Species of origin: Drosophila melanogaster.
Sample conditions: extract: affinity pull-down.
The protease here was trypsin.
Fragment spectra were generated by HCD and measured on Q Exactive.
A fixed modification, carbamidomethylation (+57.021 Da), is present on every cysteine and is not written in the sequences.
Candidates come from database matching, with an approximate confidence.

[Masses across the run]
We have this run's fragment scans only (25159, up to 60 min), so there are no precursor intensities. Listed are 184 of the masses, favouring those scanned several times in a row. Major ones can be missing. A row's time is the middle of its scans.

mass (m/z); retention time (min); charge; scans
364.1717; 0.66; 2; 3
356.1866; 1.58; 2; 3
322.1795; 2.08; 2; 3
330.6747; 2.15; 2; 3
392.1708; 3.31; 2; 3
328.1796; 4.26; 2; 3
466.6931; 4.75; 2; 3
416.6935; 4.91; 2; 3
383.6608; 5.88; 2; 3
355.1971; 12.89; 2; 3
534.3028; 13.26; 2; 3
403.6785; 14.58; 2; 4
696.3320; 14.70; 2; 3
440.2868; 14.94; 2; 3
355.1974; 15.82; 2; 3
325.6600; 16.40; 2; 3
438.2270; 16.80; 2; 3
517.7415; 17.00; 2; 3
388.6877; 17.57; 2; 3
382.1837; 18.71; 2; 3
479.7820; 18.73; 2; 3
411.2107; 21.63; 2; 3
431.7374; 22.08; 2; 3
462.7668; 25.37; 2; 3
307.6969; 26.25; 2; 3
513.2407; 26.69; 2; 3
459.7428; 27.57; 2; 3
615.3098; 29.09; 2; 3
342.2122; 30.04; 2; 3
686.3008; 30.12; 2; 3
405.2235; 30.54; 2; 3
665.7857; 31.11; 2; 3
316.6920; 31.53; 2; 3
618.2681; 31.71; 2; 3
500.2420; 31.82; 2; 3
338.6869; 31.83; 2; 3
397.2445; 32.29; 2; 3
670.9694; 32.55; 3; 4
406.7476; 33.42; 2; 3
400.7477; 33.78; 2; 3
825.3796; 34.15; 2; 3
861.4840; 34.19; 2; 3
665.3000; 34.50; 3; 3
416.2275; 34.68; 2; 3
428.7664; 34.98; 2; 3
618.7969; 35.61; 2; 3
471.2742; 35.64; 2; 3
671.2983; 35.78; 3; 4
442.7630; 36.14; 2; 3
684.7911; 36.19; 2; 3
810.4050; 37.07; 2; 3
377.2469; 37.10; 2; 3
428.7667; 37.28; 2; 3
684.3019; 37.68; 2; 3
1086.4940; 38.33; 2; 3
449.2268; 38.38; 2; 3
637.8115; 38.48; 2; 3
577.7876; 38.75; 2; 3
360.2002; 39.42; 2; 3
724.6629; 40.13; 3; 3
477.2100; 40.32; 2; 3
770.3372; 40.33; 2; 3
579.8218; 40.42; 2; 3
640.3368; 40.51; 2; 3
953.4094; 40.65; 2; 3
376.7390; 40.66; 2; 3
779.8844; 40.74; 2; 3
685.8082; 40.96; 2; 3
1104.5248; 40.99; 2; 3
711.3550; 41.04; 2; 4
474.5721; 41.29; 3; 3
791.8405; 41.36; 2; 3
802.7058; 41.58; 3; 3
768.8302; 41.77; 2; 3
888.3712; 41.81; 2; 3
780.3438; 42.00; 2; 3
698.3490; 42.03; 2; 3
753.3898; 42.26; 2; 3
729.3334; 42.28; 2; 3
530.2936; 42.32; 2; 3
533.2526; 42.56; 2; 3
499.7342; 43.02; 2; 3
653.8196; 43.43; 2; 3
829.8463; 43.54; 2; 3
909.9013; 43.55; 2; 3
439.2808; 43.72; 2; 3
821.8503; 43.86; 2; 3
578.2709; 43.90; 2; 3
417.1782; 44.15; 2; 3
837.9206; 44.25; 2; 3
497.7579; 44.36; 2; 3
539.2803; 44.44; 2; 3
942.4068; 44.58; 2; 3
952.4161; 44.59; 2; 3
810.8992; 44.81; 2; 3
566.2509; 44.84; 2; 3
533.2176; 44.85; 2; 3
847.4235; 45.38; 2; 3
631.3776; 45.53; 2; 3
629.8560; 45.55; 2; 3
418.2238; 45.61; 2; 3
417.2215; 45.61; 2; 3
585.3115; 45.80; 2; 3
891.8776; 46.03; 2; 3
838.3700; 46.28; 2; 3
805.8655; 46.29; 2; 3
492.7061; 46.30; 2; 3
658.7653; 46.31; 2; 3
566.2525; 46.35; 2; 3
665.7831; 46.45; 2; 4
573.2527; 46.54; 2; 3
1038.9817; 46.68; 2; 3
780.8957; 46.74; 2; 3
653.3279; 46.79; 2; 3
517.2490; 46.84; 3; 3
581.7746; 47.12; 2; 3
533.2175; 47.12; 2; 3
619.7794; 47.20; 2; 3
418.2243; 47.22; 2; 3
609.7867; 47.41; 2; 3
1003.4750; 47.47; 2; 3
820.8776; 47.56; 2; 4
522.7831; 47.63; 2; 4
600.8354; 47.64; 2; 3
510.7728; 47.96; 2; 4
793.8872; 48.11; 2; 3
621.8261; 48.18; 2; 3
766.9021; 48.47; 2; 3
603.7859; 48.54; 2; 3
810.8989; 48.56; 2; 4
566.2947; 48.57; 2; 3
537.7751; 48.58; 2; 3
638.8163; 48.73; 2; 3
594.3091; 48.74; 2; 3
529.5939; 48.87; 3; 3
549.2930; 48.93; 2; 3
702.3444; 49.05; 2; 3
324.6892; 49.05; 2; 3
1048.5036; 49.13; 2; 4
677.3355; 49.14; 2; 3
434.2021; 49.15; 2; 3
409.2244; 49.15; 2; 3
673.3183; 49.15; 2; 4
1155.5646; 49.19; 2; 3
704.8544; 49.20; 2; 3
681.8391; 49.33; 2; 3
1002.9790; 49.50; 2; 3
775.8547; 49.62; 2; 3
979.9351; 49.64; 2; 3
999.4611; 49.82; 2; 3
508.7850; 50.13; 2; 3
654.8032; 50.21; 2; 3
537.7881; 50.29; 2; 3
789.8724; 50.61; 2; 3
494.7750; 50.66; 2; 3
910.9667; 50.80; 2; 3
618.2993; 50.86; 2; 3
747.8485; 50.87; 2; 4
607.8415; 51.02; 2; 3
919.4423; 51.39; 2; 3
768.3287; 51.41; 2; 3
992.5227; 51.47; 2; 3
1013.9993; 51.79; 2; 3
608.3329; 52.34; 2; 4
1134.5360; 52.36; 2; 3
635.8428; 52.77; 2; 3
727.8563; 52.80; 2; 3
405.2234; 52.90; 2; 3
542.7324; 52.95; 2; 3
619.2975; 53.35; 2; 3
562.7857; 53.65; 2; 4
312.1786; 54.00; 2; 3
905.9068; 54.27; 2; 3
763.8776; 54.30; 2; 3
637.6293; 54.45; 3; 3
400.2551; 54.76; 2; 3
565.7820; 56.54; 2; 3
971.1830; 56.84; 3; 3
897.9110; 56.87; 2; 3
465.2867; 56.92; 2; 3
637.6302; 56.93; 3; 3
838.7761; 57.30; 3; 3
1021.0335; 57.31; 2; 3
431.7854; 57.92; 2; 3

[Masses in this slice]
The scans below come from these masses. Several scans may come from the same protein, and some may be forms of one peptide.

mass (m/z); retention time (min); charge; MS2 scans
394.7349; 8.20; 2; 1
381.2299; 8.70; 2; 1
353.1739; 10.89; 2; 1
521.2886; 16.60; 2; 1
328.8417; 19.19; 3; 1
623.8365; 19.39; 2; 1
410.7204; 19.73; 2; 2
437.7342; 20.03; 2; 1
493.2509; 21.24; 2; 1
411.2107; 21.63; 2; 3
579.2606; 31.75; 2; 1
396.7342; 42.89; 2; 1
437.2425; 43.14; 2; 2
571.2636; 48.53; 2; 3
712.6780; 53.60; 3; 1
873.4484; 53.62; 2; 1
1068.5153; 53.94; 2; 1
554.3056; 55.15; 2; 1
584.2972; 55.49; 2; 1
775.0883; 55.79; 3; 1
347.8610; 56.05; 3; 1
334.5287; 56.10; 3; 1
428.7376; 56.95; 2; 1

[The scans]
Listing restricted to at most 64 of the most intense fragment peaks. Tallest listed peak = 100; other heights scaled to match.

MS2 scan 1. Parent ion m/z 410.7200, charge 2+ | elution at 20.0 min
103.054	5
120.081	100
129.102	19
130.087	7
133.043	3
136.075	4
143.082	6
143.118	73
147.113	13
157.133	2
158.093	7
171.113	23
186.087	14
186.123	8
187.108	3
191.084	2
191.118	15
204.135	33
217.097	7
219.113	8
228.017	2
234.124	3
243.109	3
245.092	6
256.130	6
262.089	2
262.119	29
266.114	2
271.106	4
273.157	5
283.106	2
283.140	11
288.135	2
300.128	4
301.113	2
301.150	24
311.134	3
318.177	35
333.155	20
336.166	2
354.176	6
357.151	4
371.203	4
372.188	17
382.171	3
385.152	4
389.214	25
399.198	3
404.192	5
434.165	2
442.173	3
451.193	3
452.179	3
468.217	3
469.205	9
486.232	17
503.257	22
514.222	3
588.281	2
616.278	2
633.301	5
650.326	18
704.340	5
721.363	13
Assignment: VAFNANGK 99%
Labelled peaks: immonium F at 120.081, a2 at 143.118, b3 at 318.177, y2 at 204.135, internal-FN at 262.119, y4 at 389.214, y3-NH3 at 301.150, b2 at 171.113, b5 at 503.257, internal-AFN at 333.155, y1-H2O at 129.102, y6 at 650.326, y4-NH3 at 372.188, b5-NH3 at 486.232, internal-AF-CO at 191.118, internal-NA at 186.087, y1 at 147.113, y7 at 721.363, internal-AF at 219.113, y2-H2O at 186.123, internal-NA-CO at 158.093, y1-NH3 at 130.087, y6-NH3 at 633.301, y7-NH3 at 704.340, internal-AFNA at 404.192, y4-H2O at 371.203, internal-NANG at 357.151, internal-NAN at 300.128, internal-ANG at 243.109, y2-NH3 at 187.108, internal-FN-CO at 234.124

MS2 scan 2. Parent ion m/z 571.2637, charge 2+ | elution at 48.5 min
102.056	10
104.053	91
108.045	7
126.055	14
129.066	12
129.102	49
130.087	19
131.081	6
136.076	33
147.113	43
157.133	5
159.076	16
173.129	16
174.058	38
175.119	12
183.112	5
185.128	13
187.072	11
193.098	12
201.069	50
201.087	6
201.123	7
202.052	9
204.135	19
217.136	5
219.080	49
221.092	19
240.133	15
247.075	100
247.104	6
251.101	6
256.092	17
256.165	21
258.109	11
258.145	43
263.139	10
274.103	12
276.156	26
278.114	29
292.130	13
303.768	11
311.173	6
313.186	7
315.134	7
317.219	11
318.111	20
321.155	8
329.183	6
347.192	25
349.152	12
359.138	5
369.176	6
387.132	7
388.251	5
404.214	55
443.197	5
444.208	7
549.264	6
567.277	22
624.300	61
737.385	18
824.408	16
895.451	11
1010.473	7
Assignment: MDASLGYGAEK 99%
Labelled peaks: b2 at 247.075, immonium M at 104.053, y6 at 624.300, y4 at 404.214, y1-H2O at 129.102, a2 at 219.080, y1 at 147.113, y2-H2O at 258.145, immonium Y at 136.076, internal-GYG at 278.114, y2 at 276.156, y3 at 347.192, y5 at 567.277, b3 at 318.111, internal-GY at 221.092, y1-NH3 at 130.087, y7 at 737.385, internal-DAS-H2O at 256.092, y8 at 824.408, internal-SL-CO at 173.129, internal-AS at 159.076, internal-YGA at 292.130, internal-GYGA at 349.152, internal-DAS at 274.103, internal-GY-CO at 193.098, internal-GA at 129.066, internal-GAE at 258.109, y9 at 895.451, internal-DA at 187.072, immonium E at 102.056, y10 at 1010.473, internal-SL at 201.123, b4-H2O at 387.132, y3-H2O at 329.183, y5-H2O at 549.264, internal-AS-CO at 131.081, internal-AE at 201.087, internal-SL-H2O at 183.112

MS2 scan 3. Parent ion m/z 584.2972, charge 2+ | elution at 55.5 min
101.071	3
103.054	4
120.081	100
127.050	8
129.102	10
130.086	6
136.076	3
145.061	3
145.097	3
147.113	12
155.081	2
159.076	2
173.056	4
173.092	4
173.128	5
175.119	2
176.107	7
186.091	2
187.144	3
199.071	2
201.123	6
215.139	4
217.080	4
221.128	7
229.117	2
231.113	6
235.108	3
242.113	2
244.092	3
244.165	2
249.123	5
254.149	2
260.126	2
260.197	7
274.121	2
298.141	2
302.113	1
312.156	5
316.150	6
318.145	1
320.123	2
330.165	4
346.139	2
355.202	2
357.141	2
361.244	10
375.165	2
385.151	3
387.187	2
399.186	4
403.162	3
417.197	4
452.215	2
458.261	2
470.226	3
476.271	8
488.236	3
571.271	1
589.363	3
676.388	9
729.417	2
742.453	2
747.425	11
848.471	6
Assignment: GDFTASIDTLK 99%
Labelled peaks: immonium F at 120.081, y1 at 147.113, y7 at 747.425, y3 at 361.244, y1-H2O at 129.102, y6 at 676.388, y4 at 476.271, internal-FT-CO at 221.128, y2 at 260.197, y1-NH3 at 130.086, internal-FT-H2O at 231.113, y8 at 848.471, internal-SID at 316.150, internal-SI at 201.123, internal-SI-CO at 173.128, internal-FT at 249.123, internal-IDT-H2O at 312.156, b2 at 173.056, internal-DT at 217.080, internal-TA at 173.092, internal-TL at 215.139, internal-IDT at 330.165, internal-SIDT at 417.197, internal-TL-CO at 187.144, a2 at 145.061, b4-H2O at 403.162, internal-TA-CO at 145.097, internal-TA-H2O at 155.081, internal-DT-H2O at 199.071, y4-H2O at 458.261, internal-TAS-H2O at 242.113, b3 at 320.123, internal-ASID at 387.187, internal-AS at 159.076, y7-H2O at 729.417, internal-TAS at 260.126, internal-ID at 229.117, internal-SID-H2O at 298.141, b3-H2O at 302.113

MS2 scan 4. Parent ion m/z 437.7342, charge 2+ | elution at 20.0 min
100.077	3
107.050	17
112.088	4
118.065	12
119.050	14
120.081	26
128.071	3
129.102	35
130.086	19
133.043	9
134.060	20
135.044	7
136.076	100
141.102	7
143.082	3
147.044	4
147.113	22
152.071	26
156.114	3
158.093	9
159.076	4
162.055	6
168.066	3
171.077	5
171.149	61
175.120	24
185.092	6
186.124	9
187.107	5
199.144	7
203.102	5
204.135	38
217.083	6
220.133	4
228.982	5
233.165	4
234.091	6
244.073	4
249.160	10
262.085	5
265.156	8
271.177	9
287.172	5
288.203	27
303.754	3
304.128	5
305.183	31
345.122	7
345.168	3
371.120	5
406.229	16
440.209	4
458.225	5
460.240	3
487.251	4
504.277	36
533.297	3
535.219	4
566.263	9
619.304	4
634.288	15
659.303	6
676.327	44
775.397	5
Assignment: VVGN[Deamidated]SELR 99%
Labelled peaks: a2 at 171.149, y6 at 676.327, y4 at 504.277, y2 at 288.203, y1 at 175.120, y2-NH3 at 271.177, y1-NH3 at 158.093, b2 at 199.144, y6-NH3 at 659.303, y7 at 775.397, b5 at 458.225, y5 at 619.304, immonium R-NH3 at 112.088, b5-H2O at 440.209, y4-NH3 at 487.251

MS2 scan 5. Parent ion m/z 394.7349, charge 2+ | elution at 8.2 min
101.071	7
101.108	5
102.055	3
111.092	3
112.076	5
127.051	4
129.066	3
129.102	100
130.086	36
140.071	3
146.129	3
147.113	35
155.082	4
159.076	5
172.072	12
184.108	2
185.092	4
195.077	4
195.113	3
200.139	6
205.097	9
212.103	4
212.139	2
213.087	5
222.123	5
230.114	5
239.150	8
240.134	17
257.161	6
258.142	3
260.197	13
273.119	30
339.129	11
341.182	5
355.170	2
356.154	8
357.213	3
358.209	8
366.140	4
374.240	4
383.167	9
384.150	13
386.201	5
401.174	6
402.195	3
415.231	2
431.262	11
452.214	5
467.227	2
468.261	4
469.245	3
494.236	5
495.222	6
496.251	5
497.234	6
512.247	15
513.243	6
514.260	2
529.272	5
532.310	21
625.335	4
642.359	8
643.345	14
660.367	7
Assignment: KQTGNIK 99%
Labelled peaks: y1-H2O at 129.102, y1-NH3 at 130.086, y1 at 147.113, internal-TGN at 273.119, y5 at 532.310, b2-NH3 at 240.134, b5-NH3 at 512.247, y6-NH3 at 643.345, y2 at 260.197, internal-GN at 172.072, y4 at 431.262, b3 at 358.209, b6 at 642.359, b2-H2O at 239.150, immonium Q at 101.071, y6 at 660.367, b2 at 257.161, a1 at 101.108, b5 at 529.272, internal-TG at 159.076, internal-QT at 230.114, b3-NH3 at 341.182, internal-TGNI at 386.201, internal-QT-H2O at 212.103, y3 at 374.240, b6-NH3 at 625.335, y5-NH3 2+ at 258.142, y3-NH3 at 357.213, b4 at 415.231

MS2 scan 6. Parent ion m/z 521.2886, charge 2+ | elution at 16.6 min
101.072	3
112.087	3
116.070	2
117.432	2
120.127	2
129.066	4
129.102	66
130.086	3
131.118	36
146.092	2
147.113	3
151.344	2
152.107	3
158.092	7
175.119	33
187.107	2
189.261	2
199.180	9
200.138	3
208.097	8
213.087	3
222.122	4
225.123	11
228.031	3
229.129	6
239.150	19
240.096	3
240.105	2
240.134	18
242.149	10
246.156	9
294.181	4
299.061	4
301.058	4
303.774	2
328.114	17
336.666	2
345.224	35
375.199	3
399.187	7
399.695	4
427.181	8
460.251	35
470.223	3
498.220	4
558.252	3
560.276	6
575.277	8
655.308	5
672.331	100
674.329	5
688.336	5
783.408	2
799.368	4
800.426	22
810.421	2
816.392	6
Assignment: LQKPDDVAR 99%
Labelled peaks: y6 at 672.331, y4 at 460.251, y3 at 345.224, y1 at 175.119, y7 at 800.426, internal-PDD at 328.114, b2-NH3 at 225.123, b2 at 242.149, y2 at 246.156, y5 at 575.277, internal-PDDV at 427.181, y1-NH3 at 158.092, y2-NH3 at 229.129, y6-NH3 at 655.308, internal-PDDVA at 498.220, y5-NH3 at 558.252, immonium Q at 101.072, immonium R-NH3 at 112.087, internal-PD at 213.087, y6 2+ at 336.666

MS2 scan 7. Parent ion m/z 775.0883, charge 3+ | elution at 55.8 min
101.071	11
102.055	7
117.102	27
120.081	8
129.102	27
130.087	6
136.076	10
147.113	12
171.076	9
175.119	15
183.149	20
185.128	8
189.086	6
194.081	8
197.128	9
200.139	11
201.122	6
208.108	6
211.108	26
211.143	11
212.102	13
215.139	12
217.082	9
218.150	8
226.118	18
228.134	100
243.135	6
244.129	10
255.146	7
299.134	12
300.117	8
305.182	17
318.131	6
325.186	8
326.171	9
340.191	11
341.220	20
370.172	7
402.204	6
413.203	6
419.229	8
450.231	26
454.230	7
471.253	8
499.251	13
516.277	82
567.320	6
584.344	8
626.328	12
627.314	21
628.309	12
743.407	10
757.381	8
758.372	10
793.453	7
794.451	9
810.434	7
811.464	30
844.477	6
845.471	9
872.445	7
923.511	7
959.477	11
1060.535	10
Assignment: VQILDKNPIEITSEVQPNSAK 99%
Labelled peaks: b2 at 228.134, y5 at 516.277, b7 at 811.464, y1-H2O at 129.102, b2-NH3 at 211.108, y6-NH3 at 627.314, b3 at 341.220, internal-PI-CO at 183.149, internal-QP at 226.118, y3 at 305.182, internal-NP at 212.102, y5-NH3 at 499.251, y6-H2O at 626.328, internal-PNS at 299.134, internal-IT at 215.139, y1 at 147.113, internal-PI at 211.143, a2 at 200.139, immonium Q at 101.071, y9 at 959.477, y7 at 743.407, y10 at 1060.535, internal-DK at 244.129, b7-NH3 at 794.451, internal-IT-H2O at 197.128, internal-TS-H2O at 171.076, internal-SE at 217.082, internal-TSE-H2O at 300.117, y4 at 419.229, internal-LDKN at 471.253, y2 at 218.150, internal-NPI at 325.186, b7-H2O at 793.453, internal-NPIE at 454.230, immonium E at 102.055, internal-PNSA at 370.172, y8 at 872.445, internal-TS at 189.086, y1-NH3 at 130.087, y2-NH3 at 201.122, internal-IE at 243.135, internal-TSE at 318.131, y4-NH3 at 402.204, b10-NH3 2+ at 567.320

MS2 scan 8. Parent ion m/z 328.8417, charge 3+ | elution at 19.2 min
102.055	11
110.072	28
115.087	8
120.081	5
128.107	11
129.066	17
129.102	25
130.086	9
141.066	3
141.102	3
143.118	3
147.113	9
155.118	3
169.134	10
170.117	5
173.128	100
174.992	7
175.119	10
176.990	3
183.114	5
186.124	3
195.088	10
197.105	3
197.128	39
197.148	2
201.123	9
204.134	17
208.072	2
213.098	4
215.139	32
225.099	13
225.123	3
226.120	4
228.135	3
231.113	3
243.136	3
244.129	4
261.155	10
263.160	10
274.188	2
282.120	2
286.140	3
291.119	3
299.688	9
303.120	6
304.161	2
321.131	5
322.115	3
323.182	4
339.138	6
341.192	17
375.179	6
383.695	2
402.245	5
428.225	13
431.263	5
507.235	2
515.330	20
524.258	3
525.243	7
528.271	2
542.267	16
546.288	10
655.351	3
Assignment: SLEINSHGK 99%
Labelled peaks: a2 at 173.128, immonium H at 110.072, y1-H2O at 129.102, y2 at 204.134, y3 at 341.192, y5 at 542.267, y4 at 428.225, immonium E at 102.055, b2 at 201.123, y1 at 147.113, y1-NH3 at 130.086, y5-NH3 at 525.243, internal-NSH at 339.138, internal-NSH-H2O at 321.131, b2-H2O at 183.114, y3-H2O at 323.182, y2-H2O at 186.124, y6 at 655.351, y5-H2O at 524.258, internal-SHG at 282.120, y7-H2O 2+ at 383.695

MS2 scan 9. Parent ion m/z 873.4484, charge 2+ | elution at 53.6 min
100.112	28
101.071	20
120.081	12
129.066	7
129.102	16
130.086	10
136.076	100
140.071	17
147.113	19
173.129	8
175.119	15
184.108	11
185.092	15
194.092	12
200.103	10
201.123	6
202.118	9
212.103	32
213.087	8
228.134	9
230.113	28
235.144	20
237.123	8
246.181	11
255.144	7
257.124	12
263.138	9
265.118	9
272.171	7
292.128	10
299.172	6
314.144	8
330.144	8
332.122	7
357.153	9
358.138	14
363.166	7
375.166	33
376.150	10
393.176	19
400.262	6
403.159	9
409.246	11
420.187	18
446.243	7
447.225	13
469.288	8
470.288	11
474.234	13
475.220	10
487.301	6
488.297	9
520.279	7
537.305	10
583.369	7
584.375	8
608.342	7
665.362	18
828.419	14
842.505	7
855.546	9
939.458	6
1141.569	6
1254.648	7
Assignment: QTYVLNAQYGAQYVK 99%
Labelled peaks: immonium Y at 136.076, b3-H2O at 375.166, b2-H2O at 212.103, b2 at 230.113, a1 at 101.071, internal-YV-CO at 235.144, y1 at 147.113, b3 at 393.176, internal-AQYG at 420.187, y6 at 665.362, y1-H2O at 129.102, y7 at 828.419, b4-H2O at 474.234, internal-GAQ at 257.124, y3 at 409.246, y2 at 246.181, y4 at 537.305, y1-NH3 at 130.086, internal-AQ at 200.103, b4-NH3 at 475.220, b3-NH3 at 376.150, internal-QY at 292.128, internal-YV at 263.138, internal-LN at 228.134, internal-TY at 265.118, a2 at 202.118, b2-NH3 at 213.087, internal-TY-CO at 237.123, internal-NAQ at 314.144, y4-NH3 at 520.279, internal-AQY at 363.166, y11 at 1254.648, internal-GA at 129.066, y5 at 608.342, y8-NH3 at 939.458, y10 at 1141.569, internal-LNA at 299.172

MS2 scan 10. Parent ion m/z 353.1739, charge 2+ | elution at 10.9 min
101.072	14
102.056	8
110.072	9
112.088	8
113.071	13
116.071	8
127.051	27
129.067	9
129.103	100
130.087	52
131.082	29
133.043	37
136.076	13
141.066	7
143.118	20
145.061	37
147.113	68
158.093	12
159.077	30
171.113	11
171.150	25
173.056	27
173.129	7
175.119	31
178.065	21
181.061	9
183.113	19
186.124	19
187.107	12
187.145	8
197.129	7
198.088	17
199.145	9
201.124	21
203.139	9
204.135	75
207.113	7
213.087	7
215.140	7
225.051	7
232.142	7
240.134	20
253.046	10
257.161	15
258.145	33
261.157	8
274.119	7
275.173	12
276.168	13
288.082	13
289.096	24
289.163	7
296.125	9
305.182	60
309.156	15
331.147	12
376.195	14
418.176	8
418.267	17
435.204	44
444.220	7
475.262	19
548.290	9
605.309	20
Assignment: DGDLTGK 98%
Labelled peaks: y1-H2O at 129.103, y2 at 204.135, y1 at 147.113, y3 at 305.182, y1-NH3 at 130.087, a2 at 145.061, y5-H2O 2+ at 258.145, b2 at 173.056, y4-NH3 2+ at 201.124, y2-H2O at 186.124, y4 at 418.267, b3 at 288.082, y2-NH3 at 187.107

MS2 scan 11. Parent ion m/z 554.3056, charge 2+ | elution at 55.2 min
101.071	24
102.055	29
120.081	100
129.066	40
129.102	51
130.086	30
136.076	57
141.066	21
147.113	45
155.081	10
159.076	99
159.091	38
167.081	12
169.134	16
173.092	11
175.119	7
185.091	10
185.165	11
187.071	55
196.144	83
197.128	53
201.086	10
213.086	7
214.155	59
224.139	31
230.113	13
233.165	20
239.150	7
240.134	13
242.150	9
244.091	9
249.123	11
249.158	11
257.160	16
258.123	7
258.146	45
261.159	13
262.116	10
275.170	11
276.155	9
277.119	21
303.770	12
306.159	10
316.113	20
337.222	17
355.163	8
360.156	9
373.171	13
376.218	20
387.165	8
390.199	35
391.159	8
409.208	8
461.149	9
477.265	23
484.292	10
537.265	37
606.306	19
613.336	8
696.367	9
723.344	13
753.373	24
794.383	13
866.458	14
Assignment: QILFETTQK 99%
Labelled peaks: immonium F at 120.081, a2 at 214.155, y1-H2O at 129.102, y2-NH3 at 258.146, y1 at 147.113, internal-LFE at 390.199, b2-H2O at 224.139, y1-NH3 at 130.086, immonium E at 102.055, a1 at 101.071, y6 at 753.373, y4 at 477.265, y3 at 376.218, y5 at 606.306, b3-H2O at 337.222, y2-H2O at 257.160, y7 at 866.458, y2 at 275.170, b4-H2O at 484.292, b2 at 242.150, b5-H2O at 613.336

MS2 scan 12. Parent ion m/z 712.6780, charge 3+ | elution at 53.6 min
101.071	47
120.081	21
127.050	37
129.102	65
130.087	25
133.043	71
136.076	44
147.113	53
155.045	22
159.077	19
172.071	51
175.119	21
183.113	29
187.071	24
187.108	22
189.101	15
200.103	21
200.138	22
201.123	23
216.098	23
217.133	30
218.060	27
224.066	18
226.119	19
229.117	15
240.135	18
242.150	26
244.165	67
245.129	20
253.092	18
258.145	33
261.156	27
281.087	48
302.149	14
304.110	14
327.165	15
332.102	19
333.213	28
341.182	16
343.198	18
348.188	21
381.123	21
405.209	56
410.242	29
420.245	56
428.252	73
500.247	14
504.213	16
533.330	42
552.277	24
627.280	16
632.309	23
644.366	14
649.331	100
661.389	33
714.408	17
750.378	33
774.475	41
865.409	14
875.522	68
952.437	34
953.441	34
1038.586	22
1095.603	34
Assignment: SGLSQGNIDAQLSDTPFGSNK 99%
Labelled peaks: y6 at 649.331, y1-H2O at 129.102, y4 at 405.209, y1 at 147.113, immonium Q at 101.071, b2-H2O at 127.050, y9 iso1 at 953.441, y9 at 952.437, b3 at 258.145, y7 at 750.378, y2 at 261.156, y1-NH3 at 130.087, y5 at 552.277, y6-NH3 at 632.309, y3 at 348.188, immonium F at 120.081, b3-H2O at 240.135, b4-H2O at 327.165, internal-PFG at 302.149, y8 at 865.409

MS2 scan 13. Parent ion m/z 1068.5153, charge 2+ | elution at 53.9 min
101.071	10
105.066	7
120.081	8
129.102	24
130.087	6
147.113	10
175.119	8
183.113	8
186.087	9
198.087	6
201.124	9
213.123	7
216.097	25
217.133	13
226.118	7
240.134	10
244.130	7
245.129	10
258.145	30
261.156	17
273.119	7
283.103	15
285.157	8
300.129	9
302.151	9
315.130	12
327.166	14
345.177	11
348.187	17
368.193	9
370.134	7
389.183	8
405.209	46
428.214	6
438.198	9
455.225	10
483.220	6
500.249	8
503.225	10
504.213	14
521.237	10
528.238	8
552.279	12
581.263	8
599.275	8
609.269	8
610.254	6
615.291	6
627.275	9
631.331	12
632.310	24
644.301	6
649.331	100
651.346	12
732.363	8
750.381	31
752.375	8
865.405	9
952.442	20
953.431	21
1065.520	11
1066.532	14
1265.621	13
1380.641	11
The same neutral mass as scan 12, at another charge and at about the same time. Shared peaks include scan 12's y2, y3, y4, y5, y6, y7, y8 and y9.
Assignment: SGLSQGNIDAQLSDTPFGSNK 99%
Labelled peaks: y6 at 649.331, y4 at 405.209, y7 at 750.381, b3 at 258.145, internal-SQ at 216.097, y6-NH3 at 632.310, y1-H2O at 129.102, y9 at 952.442, y3 at 348.187, y2 at 261.156, y10 iso1 at 1066.532, b4-H2O at 327.166, internal-PF-CO at 217.133, y5 at 552.279, internal-DAQ at 315.130, b4 at 345.177, y10 at 1065.520, y1 at 147.113, b5-H2O at 455.225, b3-H2O at 240.134, immonium Q at 101.071, internal-PF at 245.129, internal-PFGSN at 503.225, y8 at 865.405, internal-LS at 201.124, internal-PFG at 302.151, internal-QG at 186.087, internal-QGN at 300.129, b7-NH3 at 627.275, internal-LS-H2O at 183.113, internal-GNI at 285.157, internal-PFGS at 389.183, y7-H2O at 732.363, immonium F at 120.081, internal-SQG at 273.119, y2-NH3 at 244.130, b7 at 644.301, y1-NH3 at 130.087, internal-IDAQ at 428.214, internal-SQ-H2O at 198.087

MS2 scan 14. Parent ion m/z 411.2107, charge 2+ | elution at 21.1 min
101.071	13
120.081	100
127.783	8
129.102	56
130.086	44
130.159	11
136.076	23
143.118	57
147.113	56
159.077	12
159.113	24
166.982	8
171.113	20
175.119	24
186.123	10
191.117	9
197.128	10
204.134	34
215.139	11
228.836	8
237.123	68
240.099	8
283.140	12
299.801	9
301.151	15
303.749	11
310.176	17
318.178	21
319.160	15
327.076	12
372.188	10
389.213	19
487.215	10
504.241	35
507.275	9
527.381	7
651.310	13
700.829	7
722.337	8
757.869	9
Relative to scan 1, this peptide measures about 0.98 Da heavier. Recurring here: scan 1's b2, b3, y1, y2 and y4. Moved by the same mass: scan 1's b5 to 504.241, y6 to 651.310, y7 to 722.337.
Assignment: VAFN[Deamidated]ANGK 90%; VAFNAN[Deamidated]GK 10%
Too few site-determining ions to place the modification firmly.
Labelled peaks, assuming the first: immonium F at 120.081, a2 at 143.118, y1 at 147.113, y1-H2O at 129.102, y1-NH3 at 130.086, b5 at 504.241, y2 at 204.134, b3 at 318.178, b2 at 171.113, y4 at 389.213, y3-NH3 at 301.151, y6 at 651.310, b5-NH3 at 487.215, y4-NH3 at 372.188, y2-H2O at 186.123, y7 at 722.337

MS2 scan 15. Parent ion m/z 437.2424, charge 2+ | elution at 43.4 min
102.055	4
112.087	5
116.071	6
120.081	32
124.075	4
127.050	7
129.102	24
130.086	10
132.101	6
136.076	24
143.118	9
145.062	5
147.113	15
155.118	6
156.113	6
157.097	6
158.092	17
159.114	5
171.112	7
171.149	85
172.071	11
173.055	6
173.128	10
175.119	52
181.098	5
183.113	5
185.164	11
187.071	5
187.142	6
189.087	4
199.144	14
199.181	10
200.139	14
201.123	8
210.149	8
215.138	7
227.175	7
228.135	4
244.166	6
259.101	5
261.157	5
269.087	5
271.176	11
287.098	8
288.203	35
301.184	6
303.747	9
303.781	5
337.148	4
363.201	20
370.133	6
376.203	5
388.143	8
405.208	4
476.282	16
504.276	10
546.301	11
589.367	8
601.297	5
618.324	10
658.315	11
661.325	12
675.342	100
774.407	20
Compared with scan 4, this peptide measures about 0.98 Da lighter. Recurring here: that scan's b2, y1, y2 and y4. Moved by the same mass: scan 4's y5 to 618.324, y6 to 675.342, y7 to 774.407.
Assignment: VVGNSELR 99%
Labelled peaks: y6 at 675.342, a2 at 171.149, y1 at 175.119, y2 at 288.203, internal-VG-CO at 129.102, y7 at 774.407, y1-NH3 at 158.092, b2 at 199.144, y6-NH3 at 658.315, y2-NH3 at 271.176, internal-GN at 172.071, y4 at 504.276, y5 at 618.324, internal-GNSE at 388.143, internal-VG at 157.097, y5-NH3 at 601.297, immonium R-NH3 at 112.087, internal-GNS at 259.101, immonium E at 102.055

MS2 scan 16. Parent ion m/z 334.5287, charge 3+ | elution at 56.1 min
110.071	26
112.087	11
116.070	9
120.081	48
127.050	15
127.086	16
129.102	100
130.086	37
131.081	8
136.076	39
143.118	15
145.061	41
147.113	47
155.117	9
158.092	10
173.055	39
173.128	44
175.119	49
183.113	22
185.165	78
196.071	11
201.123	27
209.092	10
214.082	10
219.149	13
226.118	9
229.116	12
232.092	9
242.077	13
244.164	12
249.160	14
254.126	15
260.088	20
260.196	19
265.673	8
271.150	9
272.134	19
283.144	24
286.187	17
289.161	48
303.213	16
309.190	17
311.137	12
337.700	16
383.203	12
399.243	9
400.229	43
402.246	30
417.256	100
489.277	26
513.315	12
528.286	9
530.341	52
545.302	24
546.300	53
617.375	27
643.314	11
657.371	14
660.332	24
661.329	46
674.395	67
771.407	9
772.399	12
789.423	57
Assignment: VIDGSINRK 99%
Labelled peaks: y1-H2O at 129.102, y3 at 417.256, a2 at 185.165, y6 at 674.395, y7 at 789.423, y4 at 530.341, y1 at 147.113, y3-NH3 at 400.229, y1-NH3 at 130.086, y5 at 617.375, internal-DGS at 260.088, y2-NH3 at 286.187, y5 2+ at 309.190, y2 at 303.213, y6 2+ at 337.700, y6-NH3 at 657.371, internal-DGS-H2O at 242.077, y7-NH3 at 772.399, y4-NH3 at 513.315, immonium R-NH3 at 112.087, y3-H2O at 399.243, y7-H2O at 771.407, y4 2+ at 265.673

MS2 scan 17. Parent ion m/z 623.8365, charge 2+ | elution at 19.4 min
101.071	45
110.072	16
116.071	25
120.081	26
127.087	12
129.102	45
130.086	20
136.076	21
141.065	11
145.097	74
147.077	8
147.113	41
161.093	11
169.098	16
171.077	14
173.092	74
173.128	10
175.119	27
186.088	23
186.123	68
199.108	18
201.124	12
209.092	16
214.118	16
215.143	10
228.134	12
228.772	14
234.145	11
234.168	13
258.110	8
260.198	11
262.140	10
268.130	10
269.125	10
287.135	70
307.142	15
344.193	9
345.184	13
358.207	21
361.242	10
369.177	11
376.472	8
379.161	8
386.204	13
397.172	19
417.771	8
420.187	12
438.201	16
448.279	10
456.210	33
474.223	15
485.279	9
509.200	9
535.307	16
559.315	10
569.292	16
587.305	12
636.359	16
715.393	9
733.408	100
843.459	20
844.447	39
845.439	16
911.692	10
Assignment: TANVQPTSSTIK 99%
Labelled peaks: y7 at 733.408, b2 at 173.092, a2 at 145.097, b3 at 287.135, internal-NV-CO at 186.123, y1-H2O at 129.102, immonium Q at 101.071, y1 at 147.113, y8-NH3 at 844.447, internal-AN at 186.088, y7-H2O 2+ at 358.207, y8-H2O at 843.459, y1-NH3 at 130.086, internal-PT at 199.108, y5 at 535.307, y6 at 636.359, internal-NV at 214.118, internal-PTSST at 474.223, b4 at 386.204, internal-VQ at 228.134, internal-PTSSTI at 587.305, b4-NH3 at 369.177, y2 at 260.198, b3-H2O at 269.125, y3 at 361.242, y4 at 448.279, y7-H2O at 715.393

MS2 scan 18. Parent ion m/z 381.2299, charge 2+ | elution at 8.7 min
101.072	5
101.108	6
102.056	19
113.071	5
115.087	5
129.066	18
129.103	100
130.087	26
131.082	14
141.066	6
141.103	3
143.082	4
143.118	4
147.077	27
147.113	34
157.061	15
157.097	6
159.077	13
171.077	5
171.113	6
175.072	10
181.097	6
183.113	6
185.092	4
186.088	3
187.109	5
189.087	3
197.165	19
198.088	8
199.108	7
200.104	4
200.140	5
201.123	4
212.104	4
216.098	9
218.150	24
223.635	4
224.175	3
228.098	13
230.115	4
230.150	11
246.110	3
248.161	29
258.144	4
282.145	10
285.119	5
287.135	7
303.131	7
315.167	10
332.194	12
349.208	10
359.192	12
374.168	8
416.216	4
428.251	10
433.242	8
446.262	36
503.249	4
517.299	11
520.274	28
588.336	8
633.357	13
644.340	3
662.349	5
Assignment: KISTNAK 99%
Labelled peaks: y1-H2O at 129.103, y1 at 147.113, y5 at 520.274, y1-NH3 at 130.087, y2 at 218.150, y6 at 633.357, y3 at 332.194, y3-NH3 at 315.167, internal-STNA at 374.168, y4 at 433.242, internal-STN at 303.131, internal-TNA at 287.135, a1 at 101.108, y2-H2O at 200.140, internal-STN-H2O at 285.119, y5-NH3 at 503.249, y4-NH3 at 416.216, y2-NH3 at 201.123, b2-H2O at 224.175

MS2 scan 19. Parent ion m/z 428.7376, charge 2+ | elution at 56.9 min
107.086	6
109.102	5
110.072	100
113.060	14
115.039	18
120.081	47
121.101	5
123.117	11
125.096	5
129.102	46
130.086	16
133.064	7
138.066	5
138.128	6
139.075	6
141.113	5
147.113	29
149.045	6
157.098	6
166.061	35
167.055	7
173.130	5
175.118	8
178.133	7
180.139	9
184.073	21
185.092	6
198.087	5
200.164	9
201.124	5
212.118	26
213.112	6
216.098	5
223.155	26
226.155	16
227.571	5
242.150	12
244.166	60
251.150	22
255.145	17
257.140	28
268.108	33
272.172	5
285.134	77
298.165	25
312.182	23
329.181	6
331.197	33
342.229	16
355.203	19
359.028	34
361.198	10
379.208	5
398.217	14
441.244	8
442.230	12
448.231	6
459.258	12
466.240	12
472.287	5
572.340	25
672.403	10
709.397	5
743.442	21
Assignment: FHIQSPK 99%
Labelled peaks: immonium H at 110.072, b2 at 285.134, y2 at 244.166, immonium F at 120.081, y1-H2O at 129.102, y3 at 331.197, y1 at 147.113, a2 at 257.140, internal-HI-CO at 223.155, y5 at 572.340, internal-HI at 251.150, y6 2+ at 355.203, y2-H2O at 226.155, y1-NH3 at 130.086, b3 at 398.217, internal-IQ at 242.150, y4 at 459.258, internal-HIQS at 466.240, y4-NH3 at 442.230, y4-H2O at 441.244, internal-IQS at 329.181, internal-SP at 185.092, internal-SP-CO at 157.098, internal-QS at 216.098, y6 at 709.397, internal-QS-H2O at 198.087, internal-HIQ at 379.208

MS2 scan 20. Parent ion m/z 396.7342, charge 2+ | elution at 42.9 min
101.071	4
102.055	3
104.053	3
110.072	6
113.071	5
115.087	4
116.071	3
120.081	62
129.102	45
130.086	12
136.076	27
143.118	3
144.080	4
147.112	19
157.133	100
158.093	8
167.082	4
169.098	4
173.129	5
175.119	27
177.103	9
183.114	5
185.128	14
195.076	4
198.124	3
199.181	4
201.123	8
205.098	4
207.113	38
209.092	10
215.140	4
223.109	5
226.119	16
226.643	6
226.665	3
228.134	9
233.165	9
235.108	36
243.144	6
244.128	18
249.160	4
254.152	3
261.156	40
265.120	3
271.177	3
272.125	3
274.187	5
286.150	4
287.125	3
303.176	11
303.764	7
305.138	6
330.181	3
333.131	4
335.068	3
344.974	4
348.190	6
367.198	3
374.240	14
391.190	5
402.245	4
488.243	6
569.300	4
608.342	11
Assignment: AISFLNK 85%; another sequence or form 15%
Labelled peaks: a2 at 157.133, immonium F at 120.081, y1-H2O at 129.102, y2 at 261.156, internal-SF-CO at 207.113, internal-SF at 235.108, y1 at 147.112, y2-NH3 at 244.128, b2 at 185.128, y3 at 374.240, y1-NH3 at 130.086, y5 at 608.342, internal-LN at 228.134, internal-IS at 201.123, internal-ISF at 348.190, y2-H2O at 243.144, internal-IS-H2O at 183.114, internal-IS-CO at 173.129, b3-H2O at 254.152, internal-ISF-H2O at 330.181

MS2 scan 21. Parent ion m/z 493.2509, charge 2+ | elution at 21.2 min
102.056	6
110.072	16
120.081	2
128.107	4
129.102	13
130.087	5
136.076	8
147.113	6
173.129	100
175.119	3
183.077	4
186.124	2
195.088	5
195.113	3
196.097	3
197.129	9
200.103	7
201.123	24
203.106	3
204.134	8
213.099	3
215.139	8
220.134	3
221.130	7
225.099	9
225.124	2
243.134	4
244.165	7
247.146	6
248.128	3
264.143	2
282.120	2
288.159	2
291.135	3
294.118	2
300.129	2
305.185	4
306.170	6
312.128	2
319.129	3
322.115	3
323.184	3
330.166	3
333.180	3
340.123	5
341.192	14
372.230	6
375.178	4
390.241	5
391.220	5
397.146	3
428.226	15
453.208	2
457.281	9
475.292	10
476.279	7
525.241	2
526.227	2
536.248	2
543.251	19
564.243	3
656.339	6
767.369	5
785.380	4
Relative to scan 8, this peptide measures about 0.98 Da heavier. The peaks in common include scan 8's b2, y1, y2, y3 and y4. Shifted by that mass: scan 8's y5 to 543.251, y6 to 656.339.
Assignment: SLEIN[Deamidated]SHGK 99%
Labelled peaks: a2 at 173.129, b2 at 201.123, y5 at 543.251, immonium H at 110.072, y4 at 428.226, y3 at 341.192, y1-H2O at 129.102, internal-SH at 225.099, y2 at 204.134, internal-LE-CO at 215.139, y1 at 147.113, y6 at 656.339, immonium E at 102.056, internal-HG at 195.088, y1-NH3 at 130.087, internal-N[Deamidated]SH at 340.123, y7-H2O at 767.369, internal-LE at 243.134, y7 at 785.380, b3 at 330.166, internal-N[Deamidated]SH-H2O at 322.115, internal-N[Deamidated]SHG at 397.146, y3-H2O at 323.184, y5-H2O at 525.241, y5-NH3 at 526.227, internal-IN[Deamidated]SH at 453.208, internal-SHG at 282.120, internal-LE-H2O at 225.124, y2-H2O at 186.124

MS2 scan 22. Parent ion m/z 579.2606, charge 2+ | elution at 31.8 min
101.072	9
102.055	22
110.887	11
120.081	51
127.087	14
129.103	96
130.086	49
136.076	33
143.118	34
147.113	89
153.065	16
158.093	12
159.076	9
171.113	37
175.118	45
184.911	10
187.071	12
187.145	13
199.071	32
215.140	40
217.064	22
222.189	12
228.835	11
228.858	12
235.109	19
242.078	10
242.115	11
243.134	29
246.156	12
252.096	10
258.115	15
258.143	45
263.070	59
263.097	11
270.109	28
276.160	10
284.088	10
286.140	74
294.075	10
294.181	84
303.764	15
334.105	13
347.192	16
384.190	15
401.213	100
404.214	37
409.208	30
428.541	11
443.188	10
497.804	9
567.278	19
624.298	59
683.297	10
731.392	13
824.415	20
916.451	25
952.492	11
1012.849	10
Relative to scan 2, this peptide measures about 15.99 Da heavier. The peaks in common include that scan's y1, y3, y4, y5, y6 and y8. Moved by the same mass: scan 2's b2 to 263.070, b3 to 334.105.
Assignment: M[Oxidation]DASLGYGAEK 99%
Labelled peaks: y1-H2O at 129.103, y1 at 147.113, b2 at 263.070, y6 at 624.298, y1-NH3 at 130.086, y2-H2O at 258.143, y4 at 404.214, immonium Y at 136.076, b2-CH4SO at 199.071, b3-CH4SO at 270.109, immonium E at 102.055, y8 at 824.415, y5 at 567.278, y3 at 347.192, b3 at 334.105

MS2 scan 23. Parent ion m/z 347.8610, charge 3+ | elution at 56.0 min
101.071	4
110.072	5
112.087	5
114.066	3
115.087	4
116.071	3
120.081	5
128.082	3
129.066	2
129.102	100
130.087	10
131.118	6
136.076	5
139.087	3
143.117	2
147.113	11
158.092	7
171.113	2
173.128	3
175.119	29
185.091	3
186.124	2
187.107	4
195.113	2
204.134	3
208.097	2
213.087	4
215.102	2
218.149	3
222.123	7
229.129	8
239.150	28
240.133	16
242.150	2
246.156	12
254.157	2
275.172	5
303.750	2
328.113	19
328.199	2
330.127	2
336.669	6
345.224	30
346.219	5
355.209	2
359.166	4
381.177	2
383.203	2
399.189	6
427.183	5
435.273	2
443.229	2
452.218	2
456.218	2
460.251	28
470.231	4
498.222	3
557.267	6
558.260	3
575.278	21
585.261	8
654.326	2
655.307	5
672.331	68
The same neutral mass as scan 6, at another charge, but 39 min later. Shared peaks include that scan's b2, y1, y2, y3, y4, y5, y6 and y6 2+.
Assignment: LQKPDDVAR 99%
Labelled peaks: y6 at 672.331, y3 at 345.224, y1 at 175.119, y4 at 460.251, y5 at 575.278, internal-PDD at 328.113, y2 at 246.156, y2-NH3 at 229.129, y1-NH3 at 158.092, y5-H2O at 557.267, y6 2+ at 336.669, y6-NH3 at 655.307, internal-PDDV at 427.183, immonium R-NH3 at 112.087, internal-PD at 213.087, internal-DV-CO at 187.107, immonium Q at 101.071, internal-PD-CO at 185.091, internal-PDDVA at 498.222, b2 at 242.150, y4-NH3 at 443.229, internal-DDV at 330.127, internal-VA at 171.113, internal-VA-CO at 143.117, y6-H2O at 654.326, internal-DV at 215.102, y3-NH3 at 328.199

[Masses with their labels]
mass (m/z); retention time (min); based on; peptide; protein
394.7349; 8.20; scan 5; KQTGNIK; apolpp
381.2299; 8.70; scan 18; KISTNAK; apolpp
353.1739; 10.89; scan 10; DGDLTGK; apolpp
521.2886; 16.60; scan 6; LQKPDDVAR; apolpp
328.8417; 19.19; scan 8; SLEINSHGK; apolpp
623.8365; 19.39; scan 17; TANVQPTSSTIK; apolpp
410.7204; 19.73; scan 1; VAFNANGK; apolpp
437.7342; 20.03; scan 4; VVGN[Deamidated]SELR; apolpp
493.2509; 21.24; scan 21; SLEIN[Deamidated]SHGK; apolpp
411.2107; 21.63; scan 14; VAFN[Deamidated]ANGK (site uncertain); apolpp
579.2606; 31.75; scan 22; M[Oxidation]DASLGYGAEK; apolpp
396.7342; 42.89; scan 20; AISFLNK; apolpp
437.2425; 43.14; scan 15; VVGNSELR; apolpp
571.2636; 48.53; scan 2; MDASLGYGAEK; apolpp
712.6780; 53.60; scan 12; SGLSQGNIDAQLSDTPFGSNK; apolpp
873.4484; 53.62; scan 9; QTYVLNAQYGAQYVK; apolpp
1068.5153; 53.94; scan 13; SGLSQGNIDAQLSDTPFGSNK; apolpp
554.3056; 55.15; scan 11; QILFETTQK; apolpp
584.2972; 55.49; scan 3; GDFTASIDTLK; apolpp
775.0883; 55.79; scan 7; VQILDKNPIEITSEVQPNSAK; apolpp
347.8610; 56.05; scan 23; LQKPDDVAR; apolpp
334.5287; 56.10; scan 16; VIDGSINRK; apolpp
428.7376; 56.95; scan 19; FHIQSPK; apolpp

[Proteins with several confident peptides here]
- Scans 1, 2, 3, 4, 5, 6, 7, 8, 9, 10, 11, 12, 13, 14, 15, 16, 17, 18, 19, 20, 21, 22 and 23: 17 peptides of Apolipophorins (apolpp, Q9V496). These scans cover residues 1439-1449, 1462-1468, 1540-1575, 1700-1708, 1774-1813, 2124-2135, 2142-2150, 2172-2180, 2193-2200, 2242-2249, 2304-2310 and 2344-2364 of its 3351 residues.